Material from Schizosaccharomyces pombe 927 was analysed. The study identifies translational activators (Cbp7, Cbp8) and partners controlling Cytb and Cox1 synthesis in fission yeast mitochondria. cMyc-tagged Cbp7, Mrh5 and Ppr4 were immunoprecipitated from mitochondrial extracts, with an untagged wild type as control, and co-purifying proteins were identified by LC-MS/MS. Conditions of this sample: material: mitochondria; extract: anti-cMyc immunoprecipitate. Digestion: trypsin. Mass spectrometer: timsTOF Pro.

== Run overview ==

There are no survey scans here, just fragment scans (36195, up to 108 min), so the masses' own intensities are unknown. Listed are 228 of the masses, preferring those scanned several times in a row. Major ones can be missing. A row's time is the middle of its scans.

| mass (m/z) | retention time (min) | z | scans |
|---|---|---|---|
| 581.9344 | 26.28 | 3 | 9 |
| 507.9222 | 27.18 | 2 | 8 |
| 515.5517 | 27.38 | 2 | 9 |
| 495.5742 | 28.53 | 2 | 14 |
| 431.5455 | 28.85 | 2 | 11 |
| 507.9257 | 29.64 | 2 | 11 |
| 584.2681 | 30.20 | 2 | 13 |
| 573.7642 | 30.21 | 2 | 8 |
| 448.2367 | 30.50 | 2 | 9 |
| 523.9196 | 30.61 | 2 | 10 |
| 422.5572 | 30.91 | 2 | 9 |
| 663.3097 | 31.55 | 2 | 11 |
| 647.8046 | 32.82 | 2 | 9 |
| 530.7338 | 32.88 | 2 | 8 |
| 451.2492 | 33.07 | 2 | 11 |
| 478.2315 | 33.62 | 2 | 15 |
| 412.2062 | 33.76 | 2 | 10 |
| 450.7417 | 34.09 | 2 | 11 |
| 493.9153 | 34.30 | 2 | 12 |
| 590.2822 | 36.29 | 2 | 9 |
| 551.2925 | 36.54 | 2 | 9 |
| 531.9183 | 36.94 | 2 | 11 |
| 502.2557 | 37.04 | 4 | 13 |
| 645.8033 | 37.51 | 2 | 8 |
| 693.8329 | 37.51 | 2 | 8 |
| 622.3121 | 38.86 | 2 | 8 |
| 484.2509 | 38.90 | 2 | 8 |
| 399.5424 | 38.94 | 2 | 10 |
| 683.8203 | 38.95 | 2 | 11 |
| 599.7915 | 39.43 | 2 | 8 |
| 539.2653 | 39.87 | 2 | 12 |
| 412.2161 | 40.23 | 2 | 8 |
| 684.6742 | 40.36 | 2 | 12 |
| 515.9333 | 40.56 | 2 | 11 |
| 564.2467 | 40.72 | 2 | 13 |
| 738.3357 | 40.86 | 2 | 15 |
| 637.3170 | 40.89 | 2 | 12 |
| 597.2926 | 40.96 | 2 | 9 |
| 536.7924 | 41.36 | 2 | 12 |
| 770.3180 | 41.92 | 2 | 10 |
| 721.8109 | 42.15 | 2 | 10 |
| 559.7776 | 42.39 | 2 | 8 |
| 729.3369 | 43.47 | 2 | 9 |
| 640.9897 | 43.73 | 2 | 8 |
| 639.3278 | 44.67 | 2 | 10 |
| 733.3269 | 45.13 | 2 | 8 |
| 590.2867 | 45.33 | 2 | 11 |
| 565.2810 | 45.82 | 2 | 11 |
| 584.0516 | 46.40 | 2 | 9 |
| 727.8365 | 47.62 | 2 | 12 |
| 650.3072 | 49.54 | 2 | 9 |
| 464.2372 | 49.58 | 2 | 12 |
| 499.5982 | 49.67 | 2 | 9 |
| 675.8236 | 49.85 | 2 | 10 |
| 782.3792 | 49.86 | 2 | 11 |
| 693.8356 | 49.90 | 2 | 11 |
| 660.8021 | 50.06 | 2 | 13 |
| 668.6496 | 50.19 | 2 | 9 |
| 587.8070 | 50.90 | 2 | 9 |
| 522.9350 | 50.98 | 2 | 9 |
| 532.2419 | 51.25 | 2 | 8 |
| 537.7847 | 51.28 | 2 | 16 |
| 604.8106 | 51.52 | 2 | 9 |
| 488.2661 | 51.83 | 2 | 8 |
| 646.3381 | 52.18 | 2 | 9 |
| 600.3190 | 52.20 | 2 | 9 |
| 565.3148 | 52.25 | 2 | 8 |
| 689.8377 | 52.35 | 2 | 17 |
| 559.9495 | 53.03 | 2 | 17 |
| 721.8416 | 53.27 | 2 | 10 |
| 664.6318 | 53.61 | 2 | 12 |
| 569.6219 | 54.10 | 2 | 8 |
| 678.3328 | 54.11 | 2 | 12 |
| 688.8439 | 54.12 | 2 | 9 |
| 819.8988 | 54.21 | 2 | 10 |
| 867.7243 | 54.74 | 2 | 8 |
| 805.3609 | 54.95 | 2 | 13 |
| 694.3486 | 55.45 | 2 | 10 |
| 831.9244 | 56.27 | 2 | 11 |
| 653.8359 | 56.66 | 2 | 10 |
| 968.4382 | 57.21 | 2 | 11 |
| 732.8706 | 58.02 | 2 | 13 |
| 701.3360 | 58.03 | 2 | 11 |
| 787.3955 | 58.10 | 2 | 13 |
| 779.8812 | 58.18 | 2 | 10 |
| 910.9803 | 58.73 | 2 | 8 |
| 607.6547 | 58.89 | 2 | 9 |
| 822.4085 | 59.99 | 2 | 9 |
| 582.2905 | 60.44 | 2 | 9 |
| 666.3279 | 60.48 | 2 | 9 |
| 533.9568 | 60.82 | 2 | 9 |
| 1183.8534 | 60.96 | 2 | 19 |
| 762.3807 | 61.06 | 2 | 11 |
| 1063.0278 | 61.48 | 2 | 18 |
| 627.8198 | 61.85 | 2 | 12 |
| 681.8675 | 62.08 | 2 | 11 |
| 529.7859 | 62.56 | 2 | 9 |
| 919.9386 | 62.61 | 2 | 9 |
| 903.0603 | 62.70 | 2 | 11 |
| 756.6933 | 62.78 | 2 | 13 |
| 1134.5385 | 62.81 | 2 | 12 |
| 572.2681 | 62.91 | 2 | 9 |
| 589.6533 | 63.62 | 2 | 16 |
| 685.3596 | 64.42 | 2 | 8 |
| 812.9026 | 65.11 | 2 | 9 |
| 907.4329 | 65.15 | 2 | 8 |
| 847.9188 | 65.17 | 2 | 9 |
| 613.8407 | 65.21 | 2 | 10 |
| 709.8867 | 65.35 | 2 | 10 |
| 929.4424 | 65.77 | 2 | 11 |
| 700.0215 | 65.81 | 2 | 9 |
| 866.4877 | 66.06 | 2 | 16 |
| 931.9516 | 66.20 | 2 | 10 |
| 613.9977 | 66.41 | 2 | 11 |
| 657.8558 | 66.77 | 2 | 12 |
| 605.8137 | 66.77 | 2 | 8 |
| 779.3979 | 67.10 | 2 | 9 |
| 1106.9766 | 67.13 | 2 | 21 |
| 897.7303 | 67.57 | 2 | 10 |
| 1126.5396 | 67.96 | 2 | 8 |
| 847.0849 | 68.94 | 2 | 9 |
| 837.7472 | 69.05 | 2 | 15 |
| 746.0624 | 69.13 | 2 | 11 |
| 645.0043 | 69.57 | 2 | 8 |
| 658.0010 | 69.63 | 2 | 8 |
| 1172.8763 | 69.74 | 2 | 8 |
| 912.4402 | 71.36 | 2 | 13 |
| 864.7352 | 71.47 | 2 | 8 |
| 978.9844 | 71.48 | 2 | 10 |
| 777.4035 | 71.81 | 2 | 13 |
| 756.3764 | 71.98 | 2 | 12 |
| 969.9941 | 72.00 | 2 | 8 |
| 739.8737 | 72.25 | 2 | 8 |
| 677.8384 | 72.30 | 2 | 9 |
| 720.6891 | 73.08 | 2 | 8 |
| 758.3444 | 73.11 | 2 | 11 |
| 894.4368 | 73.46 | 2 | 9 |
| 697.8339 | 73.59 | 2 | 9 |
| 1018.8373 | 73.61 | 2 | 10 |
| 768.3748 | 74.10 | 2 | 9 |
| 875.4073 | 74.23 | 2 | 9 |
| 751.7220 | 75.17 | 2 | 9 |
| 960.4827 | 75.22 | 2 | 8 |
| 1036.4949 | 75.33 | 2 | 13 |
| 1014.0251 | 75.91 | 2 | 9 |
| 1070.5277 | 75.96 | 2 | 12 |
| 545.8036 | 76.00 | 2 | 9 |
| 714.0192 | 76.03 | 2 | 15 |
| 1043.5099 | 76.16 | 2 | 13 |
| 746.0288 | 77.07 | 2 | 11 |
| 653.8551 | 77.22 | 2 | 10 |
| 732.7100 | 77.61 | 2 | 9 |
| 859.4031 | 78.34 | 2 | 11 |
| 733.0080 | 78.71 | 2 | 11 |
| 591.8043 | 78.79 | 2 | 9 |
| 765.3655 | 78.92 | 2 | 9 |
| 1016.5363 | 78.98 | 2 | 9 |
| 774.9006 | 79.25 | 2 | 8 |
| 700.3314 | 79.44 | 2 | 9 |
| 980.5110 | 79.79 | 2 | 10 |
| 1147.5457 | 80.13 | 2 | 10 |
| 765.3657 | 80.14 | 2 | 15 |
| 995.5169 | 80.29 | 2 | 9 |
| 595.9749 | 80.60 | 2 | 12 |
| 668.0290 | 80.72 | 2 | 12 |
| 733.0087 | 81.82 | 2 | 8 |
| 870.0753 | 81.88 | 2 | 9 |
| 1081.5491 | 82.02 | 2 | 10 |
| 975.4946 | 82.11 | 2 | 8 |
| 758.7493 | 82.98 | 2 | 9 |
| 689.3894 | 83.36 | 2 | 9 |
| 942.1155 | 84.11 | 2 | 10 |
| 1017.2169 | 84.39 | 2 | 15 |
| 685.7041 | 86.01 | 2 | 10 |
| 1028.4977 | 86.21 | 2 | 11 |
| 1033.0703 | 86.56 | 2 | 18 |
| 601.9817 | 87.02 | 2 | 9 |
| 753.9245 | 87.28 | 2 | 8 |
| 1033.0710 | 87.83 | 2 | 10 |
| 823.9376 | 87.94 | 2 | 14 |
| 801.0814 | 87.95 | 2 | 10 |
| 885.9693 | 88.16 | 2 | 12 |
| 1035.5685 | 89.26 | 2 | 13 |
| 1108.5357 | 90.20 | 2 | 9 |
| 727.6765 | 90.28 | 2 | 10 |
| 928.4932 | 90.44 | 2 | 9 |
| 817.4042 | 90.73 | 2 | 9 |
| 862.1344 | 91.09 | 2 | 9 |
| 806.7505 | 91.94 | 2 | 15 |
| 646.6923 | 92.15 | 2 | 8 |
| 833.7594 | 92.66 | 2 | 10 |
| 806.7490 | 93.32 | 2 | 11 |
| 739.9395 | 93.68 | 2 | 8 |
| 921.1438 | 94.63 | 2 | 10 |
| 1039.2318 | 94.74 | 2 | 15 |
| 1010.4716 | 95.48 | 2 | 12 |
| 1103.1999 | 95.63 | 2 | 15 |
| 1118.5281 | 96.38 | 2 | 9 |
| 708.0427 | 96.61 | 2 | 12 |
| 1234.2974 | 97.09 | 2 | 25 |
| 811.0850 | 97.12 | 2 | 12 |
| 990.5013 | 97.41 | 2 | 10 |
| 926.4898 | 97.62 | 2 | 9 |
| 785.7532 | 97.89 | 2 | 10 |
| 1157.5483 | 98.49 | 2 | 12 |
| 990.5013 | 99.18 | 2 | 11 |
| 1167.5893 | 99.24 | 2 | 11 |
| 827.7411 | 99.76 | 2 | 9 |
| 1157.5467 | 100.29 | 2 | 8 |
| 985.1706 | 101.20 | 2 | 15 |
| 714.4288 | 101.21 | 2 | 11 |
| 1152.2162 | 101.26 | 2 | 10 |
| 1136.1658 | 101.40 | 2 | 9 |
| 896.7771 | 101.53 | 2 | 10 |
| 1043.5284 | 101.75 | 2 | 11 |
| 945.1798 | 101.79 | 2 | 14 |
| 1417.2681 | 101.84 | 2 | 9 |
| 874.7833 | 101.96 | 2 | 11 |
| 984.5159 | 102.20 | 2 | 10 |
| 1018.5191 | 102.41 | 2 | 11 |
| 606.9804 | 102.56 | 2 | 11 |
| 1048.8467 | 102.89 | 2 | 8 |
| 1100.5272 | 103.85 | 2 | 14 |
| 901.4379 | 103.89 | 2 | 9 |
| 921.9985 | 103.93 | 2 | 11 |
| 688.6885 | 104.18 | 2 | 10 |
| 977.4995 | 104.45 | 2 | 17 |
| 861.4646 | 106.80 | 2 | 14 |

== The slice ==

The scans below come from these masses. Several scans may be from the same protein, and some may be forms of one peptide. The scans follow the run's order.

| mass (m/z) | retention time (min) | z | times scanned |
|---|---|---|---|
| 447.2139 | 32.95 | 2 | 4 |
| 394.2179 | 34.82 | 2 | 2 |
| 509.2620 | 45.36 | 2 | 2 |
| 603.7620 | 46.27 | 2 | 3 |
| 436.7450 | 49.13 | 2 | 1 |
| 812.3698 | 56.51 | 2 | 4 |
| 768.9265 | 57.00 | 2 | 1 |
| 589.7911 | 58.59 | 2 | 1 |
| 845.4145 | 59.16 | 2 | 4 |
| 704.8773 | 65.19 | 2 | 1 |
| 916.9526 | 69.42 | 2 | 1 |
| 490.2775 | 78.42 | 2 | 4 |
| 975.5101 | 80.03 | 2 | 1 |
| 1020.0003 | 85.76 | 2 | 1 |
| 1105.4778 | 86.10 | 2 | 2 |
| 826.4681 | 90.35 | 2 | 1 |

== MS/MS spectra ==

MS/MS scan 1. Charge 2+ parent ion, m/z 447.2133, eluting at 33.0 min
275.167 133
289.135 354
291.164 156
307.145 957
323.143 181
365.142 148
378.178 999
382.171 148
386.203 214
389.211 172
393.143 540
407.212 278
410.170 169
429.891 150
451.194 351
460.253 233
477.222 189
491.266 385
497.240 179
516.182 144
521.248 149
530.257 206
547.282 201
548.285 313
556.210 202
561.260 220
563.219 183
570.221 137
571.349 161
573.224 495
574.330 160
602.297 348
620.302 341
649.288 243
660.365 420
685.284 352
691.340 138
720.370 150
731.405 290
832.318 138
Putative peptide: none found

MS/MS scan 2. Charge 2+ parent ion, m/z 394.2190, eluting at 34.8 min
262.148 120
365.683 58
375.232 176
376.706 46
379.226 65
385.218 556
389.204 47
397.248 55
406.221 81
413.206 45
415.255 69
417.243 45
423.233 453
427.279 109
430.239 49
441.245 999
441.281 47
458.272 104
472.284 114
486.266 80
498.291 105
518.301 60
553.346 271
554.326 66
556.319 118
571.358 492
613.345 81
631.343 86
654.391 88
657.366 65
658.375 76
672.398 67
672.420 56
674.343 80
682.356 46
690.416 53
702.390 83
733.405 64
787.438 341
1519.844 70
Putative peptide: ESVPTVR
How sure: 30%
Could also be: other 70%
Assignments:
y(3) +TVR 375.232
y(4) +P 472.284
y(5) +V 571.358
b(4) 413.206
y(5)-18 553.346
y(5)-17 554.326
precursor-18^2 385.218
int. VPTV 397.248

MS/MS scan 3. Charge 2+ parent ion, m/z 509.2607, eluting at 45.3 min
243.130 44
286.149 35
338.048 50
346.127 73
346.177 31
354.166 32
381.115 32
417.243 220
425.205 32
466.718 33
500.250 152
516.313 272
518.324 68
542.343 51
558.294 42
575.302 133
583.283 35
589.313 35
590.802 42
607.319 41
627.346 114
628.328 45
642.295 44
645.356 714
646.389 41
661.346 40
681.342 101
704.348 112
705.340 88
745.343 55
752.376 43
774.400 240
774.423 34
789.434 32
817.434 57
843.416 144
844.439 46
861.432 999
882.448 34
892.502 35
Putative peptide: GVSEEVLER
How sure: 99%
Assignments:
y(3) +LER 417.243
y(4) +V 516.313
y(5) +E 645.356
y(6) +E 774.400
y(7) +S 861.432
b(8) 843.416
y(2)-18 286.149
y(5)-18 627.346
y(5)-17 628.328
int. SEE 346.127

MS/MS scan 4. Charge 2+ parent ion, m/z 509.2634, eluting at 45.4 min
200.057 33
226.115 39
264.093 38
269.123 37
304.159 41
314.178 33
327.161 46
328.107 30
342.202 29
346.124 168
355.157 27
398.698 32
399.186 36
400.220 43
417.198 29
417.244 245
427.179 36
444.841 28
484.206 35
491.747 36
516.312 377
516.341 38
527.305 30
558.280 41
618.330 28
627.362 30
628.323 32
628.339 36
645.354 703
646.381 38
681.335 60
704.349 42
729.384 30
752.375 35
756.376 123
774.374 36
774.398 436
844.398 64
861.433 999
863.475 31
Same precursor as scan 3 and at about the same time. Shared peaks include scan 3's y(3), y(4), y(5), y(6) and y(7).
Putative peptide: GVSEEVLER
How sure: 99%
Assignments:
y(2) +ER 304.159
y(3) +L 417.244
y(4) +V 516.312
y(5) +E 645.354
y(6) +E 774.398
y(7) +S 861.433
y(3)-17 400.220
y(5)-17 628.323
y(5)-18^2 314.178
y(7)-17 844.398
b(3)-18 226.115
b(4)-18 355.157
b(5)-18 484.206
int. EVL 342.202
int. SEE 346.124

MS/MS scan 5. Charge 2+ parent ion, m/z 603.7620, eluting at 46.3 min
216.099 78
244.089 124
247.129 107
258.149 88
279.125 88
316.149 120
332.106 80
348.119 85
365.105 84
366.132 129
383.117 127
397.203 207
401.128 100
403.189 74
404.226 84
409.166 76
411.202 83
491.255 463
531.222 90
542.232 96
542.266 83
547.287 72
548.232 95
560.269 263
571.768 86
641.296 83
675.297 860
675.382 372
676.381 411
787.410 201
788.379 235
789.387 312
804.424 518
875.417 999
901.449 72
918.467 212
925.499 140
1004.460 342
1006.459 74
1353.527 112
Putative peptide: SDESLDYSYK
How sure: 99%
Assignments:
y(3) +SYK 397.203
y(4) +Y 560.269
y(5) +D 675.297
y(6) +L 788.379
y(7) +S 875.417
y(8) +E 1004.460
b(3) +SDE 332.106
y(4)-18 542.266
b(4)-18 401.128
int. SLD 316.149
Likely interfering peptide: SSLNEALSQTR, charge 2, m/z 603.31; its peaks: y(3) 404.226, y(4) 491.255, y(7) 804.424, y(8) 918.467

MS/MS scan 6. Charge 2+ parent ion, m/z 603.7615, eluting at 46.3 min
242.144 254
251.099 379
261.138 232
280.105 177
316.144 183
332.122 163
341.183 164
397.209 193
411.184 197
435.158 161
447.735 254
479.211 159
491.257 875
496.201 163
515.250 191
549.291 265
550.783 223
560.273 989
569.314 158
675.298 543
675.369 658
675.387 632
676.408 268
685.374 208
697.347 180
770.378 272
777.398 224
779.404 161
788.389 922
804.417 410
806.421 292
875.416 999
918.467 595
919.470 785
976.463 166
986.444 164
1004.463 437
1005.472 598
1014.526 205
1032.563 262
The same precursor as scan 5 and at about the same time. The peaks in common include scan 5's y(3), y(4), y(5), y(6), y(7) and y(8).
Putative peptide: SDESLDYSYK
How sure: 99%
Assignments:
y(3) +SYK 397.209
y(4) +Y 560.273
y(5) +D 675.298
y(6) +L 788.389
y(7) +S 875.416
y(8) +E 1004.463
y(6)-18 770.378
y(8)-18 986.444

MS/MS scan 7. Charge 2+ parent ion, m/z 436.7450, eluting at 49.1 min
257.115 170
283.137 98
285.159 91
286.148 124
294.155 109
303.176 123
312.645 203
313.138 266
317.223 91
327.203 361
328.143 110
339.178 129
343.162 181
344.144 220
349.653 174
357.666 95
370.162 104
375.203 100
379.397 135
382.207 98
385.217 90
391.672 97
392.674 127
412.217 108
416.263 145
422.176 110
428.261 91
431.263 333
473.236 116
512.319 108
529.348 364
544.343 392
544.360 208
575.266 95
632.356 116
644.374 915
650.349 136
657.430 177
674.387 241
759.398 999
Putative peptide: LDDLIQR
How sure: 50%
Could also be: LDDILQR 50%
Mass alone cannot separate the I and L versions.
Assignments, assuming the first:
y(2) +QR 303.176
y(3) +I 416.263
y(4) +L 529.348
y(5) +D 644.374
y(6) +D 759.398
b(3) +LDD 344.144
y(2)-17 286.148
y(4)-17 512.319

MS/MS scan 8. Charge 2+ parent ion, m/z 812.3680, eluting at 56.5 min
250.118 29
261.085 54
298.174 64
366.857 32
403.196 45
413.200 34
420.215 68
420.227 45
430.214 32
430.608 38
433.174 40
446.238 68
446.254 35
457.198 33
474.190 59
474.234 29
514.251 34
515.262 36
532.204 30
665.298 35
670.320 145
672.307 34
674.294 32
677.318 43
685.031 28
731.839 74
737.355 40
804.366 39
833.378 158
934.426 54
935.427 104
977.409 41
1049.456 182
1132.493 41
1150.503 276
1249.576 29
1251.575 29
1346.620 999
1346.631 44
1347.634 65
Putative peptide: YNPVTDTYSYSSAR
How sure: 99%
Assignments:
y(4) 420.215
y(6) +SY 670.320
y(7) +Y 833.378
y(8) +T 934.426
y(9) +D 1049.456
y(10) +T 1150.503
y(11) +V 1249.576
y(12) +P 1346.620
b(4) 474.234
y(4)-17 403.196
y(10)-18 1132.493
y(12)-17^2 665.298
b(2)-17 261.085
b(6)-18 672.307
a(2) 250.118
a(4) 446.238
int. PVT 298.174
int. PVTD 413.200
int. PVTDT 514.251
int. PVTDTY 677.318
y(12) 13C 1347.634

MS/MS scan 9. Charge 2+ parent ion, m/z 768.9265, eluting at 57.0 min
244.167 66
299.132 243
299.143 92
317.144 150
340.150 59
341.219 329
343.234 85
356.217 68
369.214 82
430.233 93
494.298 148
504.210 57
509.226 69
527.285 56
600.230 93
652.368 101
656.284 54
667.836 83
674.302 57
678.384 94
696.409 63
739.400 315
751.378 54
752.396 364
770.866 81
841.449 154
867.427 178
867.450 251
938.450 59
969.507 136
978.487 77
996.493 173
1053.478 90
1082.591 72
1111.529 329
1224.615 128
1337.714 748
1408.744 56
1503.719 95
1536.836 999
Putative peptide: KAPSAIQYSTFPVK
How sure: 99%
Assignments:
y(3) +PVK 343.234
y(6) +STF 678.384
y(7) +Y 841.449
y(8) +Q 969.507
y(9) +I 1082.591
y(12) +PSA 1337.714
y(13) +A 1408.744
b(7) 696.409
int. PSAI 369.214

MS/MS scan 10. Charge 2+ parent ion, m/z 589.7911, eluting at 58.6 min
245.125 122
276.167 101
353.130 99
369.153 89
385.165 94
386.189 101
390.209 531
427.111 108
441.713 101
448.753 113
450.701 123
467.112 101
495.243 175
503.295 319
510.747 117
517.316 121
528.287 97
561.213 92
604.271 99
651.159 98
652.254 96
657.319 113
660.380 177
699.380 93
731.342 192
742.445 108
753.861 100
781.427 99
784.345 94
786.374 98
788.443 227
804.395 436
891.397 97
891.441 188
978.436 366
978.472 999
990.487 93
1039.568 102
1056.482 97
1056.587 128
Putative peptide: SLSSDWISQR
How sure: 99%
Assignments:
y(3) +SQR 390.209
y(4) +I 503.295
y(6) +DW 804.395
y(7) +S 891.441
y(8) +S 978.472
y(6)-18 786.374

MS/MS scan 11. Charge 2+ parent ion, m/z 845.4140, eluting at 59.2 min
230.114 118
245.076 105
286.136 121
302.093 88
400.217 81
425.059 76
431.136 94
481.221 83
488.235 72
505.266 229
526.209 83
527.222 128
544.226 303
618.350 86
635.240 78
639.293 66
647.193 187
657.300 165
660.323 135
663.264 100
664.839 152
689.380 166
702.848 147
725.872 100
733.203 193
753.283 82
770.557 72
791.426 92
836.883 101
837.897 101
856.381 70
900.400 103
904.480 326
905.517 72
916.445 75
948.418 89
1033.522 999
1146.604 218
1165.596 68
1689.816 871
Putative peptide: IGDEEIENTALQTEK
How sure: 99%
Assignments:
y(4) 505.266
y(5) +L 618.350
y(6) +A 689.380
y(8) +NT 904.480
y(9) +E 1033.522
y(10) +I 1146.604
y(12)^2 +EE 702.848
b(3) +IGD 286.136
b(5) +EE 544.226
b(6) +I 657.300
b(8) +EN 900.400
y(4)-17 488.235
b(5)-18 526.209
b(6)-18 639.293
precursor-17^2 836.883
precursor 1689.816
int. QT 230.114
int. DE 245.076
int. NTAL 400.217

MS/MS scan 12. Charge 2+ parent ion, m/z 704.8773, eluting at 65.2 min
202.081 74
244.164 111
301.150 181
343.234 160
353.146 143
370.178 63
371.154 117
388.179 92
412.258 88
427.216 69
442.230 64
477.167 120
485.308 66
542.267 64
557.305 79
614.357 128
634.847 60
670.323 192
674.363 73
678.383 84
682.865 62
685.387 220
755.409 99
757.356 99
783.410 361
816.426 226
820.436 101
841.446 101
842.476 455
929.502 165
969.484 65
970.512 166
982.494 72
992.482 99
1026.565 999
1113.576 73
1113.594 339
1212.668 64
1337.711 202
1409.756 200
Compared with scan 9, the neutral mass is about 128.10 Da lighter. Recurring here: that scan's y(3), y(6), y(7) and y(12).
Putative peptide: APSAIQYSTFPVK
How sure: 90%
Assignments:
y(3) +PVK 343.234
y(6) +STF 678.383
y(7) +Y 841.446
y(12) 1337.711

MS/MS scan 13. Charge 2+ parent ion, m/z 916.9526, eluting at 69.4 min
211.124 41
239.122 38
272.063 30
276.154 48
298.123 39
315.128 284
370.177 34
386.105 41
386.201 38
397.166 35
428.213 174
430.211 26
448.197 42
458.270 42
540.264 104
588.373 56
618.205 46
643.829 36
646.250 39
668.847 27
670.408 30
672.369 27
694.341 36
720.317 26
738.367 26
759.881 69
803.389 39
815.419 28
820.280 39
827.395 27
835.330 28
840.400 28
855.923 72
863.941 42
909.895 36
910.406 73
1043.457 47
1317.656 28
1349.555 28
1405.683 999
Putative peptide: NAELPPDSDIIQTEYK
How sure: 60%
Could also be: other 40%
Assignments:
y(4) 540.264
y(12) 1405.683
y(13)^2 +L 759.881
b(3) +NAE 315.128
b(4) +L 428.213
y(12)-18^2 694.341
b(7)-17 720.317

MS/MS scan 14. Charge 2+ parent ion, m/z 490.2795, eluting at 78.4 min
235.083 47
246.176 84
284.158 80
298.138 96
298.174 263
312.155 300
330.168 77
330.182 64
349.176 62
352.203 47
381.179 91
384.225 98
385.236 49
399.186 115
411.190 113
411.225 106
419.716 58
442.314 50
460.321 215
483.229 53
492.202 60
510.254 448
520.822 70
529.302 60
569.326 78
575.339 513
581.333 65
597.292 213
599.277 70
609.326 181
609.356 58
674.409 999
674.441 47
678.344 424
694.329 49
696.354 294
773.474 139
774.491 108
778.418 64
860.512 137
Putative peptide: IAVSPEHVK
How sure: 90%
Assignments:
y(5) 609.326
y(6) +S 696.354
y(6)-18 678.344
y(7)-17 778.418

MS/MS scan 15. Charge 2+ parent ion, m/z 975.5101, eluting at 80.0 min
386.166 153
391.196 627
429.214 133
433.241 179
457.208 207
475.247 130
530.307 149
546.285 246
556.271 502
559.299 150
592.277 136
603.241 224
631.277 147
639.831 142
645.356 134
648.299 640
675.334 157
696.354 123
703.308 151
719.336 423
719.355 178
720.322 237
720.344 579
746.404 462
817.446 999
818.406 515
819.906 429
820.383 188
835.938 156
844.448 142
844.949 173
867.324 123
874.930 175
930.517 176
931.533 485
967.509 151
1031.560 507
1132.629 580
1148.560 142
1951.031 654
Putative peptide: YVQEQAVTTIATVADAAAK
How sure: 99%
Assignments:
y(5) 475.247
y(6) +A 546.285
y(7) +V 645.356
y(8) +T 746.404
y(9) +A 817.446
y(10) +I 930.517
y(11) +T 1031.560
y(12) +T 1132.629
y(17)^2 844.448
b(3) +YVQ 391.196
b(5) +EQ 648.299
b(6) +A 719.336
b(7) +V 818.406
y(17)-17^2 835.938
b(5)-17 631.277
int. QEQ 386.166
y(17)^2 13C 844.949

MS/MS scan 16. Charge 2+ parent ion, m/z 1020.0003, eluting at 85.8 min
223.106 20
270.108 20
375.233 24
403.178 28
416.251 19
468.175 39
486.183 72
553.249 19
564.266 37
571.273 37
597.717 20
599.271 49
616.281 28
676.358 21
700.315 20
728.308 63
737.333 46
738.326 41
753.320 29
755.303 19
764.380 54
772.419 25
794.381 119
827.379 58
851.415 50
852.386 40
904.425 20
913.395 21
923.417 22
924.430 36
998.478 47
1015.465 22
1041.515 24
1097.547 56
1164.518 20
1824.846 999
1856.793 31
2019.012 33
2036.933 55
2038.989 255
Putative peptide: TLPGDSELEVFSSISNESK
How sure: 90%
Assignments:
y(5) 564.266
y(7) +SI 764.380
y(8) +S 851.415
y(9) +F 998.478
y(10) +V 1097.547
y(17) 1824.846
b(6) 571.273
b(7) +E 700.315
b(10) +LEV 1041.515
y(15)-17^2 827.379
y(17)-17^2 904.425
b(9)-18 924.430
precursor 2038.989
int. PGD 270.108
int. PGDSE 486.183
int. PGDSEL 599.271

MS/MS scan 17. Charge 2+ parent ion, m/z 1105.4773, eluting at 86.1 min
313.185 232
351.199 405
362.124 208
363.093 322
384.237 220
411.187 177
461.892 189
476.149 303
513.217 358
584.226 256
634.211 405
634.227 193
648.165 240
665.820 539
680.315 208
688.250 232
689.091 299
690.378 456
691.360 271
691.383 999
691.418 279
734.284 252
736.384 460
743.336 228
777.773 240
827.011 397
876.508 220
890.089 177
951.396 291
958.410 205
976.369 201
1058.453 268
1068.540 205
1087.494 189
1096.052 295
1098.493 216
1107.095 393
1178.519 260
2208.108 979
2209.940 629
Putative peptide: SDC[Carbamidomethyl]EAAVEGGPC[Carbamidomethyl]TWPEIFGK
How sure: 90%
Assignments:
y(3) +FGK 351.199
y(6) +PEI 690.378
b(3) +SDC[Carbamidomethyl] 363.093
b(6) +EAA 634.211
b(10) 976.369
y(12)-18^2 665.820
precursor 2209.940

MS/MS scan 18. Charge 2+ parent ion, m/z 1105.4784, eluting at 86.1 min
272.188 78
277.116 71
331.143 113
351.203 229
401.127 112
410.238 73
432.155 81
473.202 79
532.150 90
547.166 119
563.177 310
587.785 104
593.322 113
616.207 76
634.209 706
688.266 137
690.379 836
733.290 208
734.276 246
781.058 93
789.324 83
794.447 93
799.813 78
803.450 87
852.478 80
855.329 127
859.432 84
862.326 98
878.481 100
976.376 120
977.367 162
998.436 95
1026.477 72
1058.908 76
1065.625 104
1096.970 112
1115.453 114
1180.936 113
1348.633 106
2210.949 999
The same precursor as scan 17 and at about the same time. Shared peaks include that scan's b(6), b(10), y(3) and y(6).
Putative peptide: SDC[Carbamidomethyl]EAAVEGGPC[Carbamidomethyl]TWPEIFGK
How sure: 90%
Assignments:
y(3) +FGK 351.203
y(5) +EI 593.322
y(6) +P 690.379
y(12) 1348.633
b(5) 563.177
b(6) +A 634.209
b(7) +V 733.290
b(8) +E 862.326
b(10) +GG 976.376
y(7)-17 859.432
b(6)-18 616.207
precursor-17^2 1096.970
int. C[Carbamidomethyl]EAA 432.155

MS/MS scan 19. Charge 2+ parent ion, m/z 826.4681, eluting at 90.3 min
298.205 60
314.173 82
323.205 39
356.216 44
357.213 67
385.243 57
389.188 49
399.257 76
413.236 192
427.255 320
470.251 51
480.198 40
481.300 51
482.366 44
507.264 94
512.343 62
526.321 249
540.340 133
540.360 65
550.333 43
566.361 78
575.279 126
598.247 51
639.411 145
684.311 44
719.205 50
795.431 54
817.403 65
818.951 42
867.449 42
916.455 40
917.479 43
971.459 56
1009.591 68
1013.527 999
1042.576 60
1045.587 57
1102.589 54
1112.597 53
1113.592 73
Putative peptide: ILEALVPVLESPESR
How sure: 90%
Assignments:
y(5) 575.279
y(7) +LE 817.403
y(9) +PV 1013.527
y(9)^2 507.264
y(10) +V 1112.597
b(3) +ILE 356.216
b(4) +A 427.255
b(5) +L 540.340
b(6) +V 639.411
a(5) 512.343
int. LEA 314.173
int. EALV 413.236
y(10) 13C 1113.592

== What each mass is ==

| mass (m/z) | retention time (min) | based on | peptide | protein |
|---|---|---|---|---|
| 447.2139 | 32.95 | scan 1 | unknown | - |
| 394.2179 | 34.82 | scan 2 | ESVPTVR (only a guess) | sal3, if the peptide is right |
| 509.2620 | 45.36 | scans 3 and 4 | GVSEEVLER | SPBC3H7.08c |
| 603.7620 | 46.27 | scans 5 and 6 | SDESLDYSYK | SPBC3H7.08c |
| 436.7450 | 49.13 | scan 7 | LDDLIQR (I or L uncertain) | sal3 (or a close relative) |
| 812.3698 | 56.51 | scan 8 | YNPVTDTYSYSSAR | ght1 (or a close relative) |
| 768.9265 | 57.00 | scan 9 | KAPSAIQYSTFPVK | SPBC3H7.08c |
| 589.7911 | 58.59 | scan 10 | SLSSDWISQR | sal3 |
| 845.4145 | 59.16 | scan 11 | IGDEEIENTALQTEK | nat10 |
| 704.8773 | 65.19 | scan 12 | APSAIQYSTFPVK | SPBC3H7.08c |
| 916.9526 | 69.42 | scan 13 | NAELPPDSDIIQTEYK (uncertain) | ght1, if the peptide is right |
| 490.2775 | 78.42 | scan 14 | IAVSPEHVK | nat10 |
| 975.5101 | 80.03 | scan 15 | YVQEQAVTTIATVADAAAK | sal3 |
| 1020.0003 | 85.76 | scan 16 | TLPGDSELEVFSSISNESK | sal3 |
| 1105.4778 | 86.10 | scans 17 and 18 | SDC[Carbamidomethyl]EAAVEGGPC[Carbamidomethyl]TWPEIFGK | ght1 |
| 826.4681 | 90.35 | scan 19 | ILEALVPVLESPESR | sal3 |

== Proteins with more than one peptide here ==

- Scans 3, 4, 5, 6, 9 and 12: 4 peptides of Uncharacterized protein C3H7.08c (SPBC3H7.08c, O74383). These scans cover residues 73-82 and 95-117 of its 120 residues.
- Scans 7, 10, 15, 16 and 19: 5 peptides of Importin subunit beta-3 (sal3, O74476). These scans cover residues 34-43, 78-96, 455-469, 494-500 and 511-529 of its 1095 residues. 1 of the peptides could also come from a close relative. Scan 2 may belong here too.
- Scans 8, 17 and 18: 2 peptides of High-affinity glucose transporter ght1 (ght1, Q9P3U6). These scans cover residues 44-57 and 241-260 of its 557 residues. 1 of the peptides could also come from a close relative. Scan 13 may belong here too.
- Scans 11 and 14: 2 peptides of RNA cytidine acetyltransferase (nat10, P87115). These scans cover residues 626-634 and 670-684 of its 1033 residues.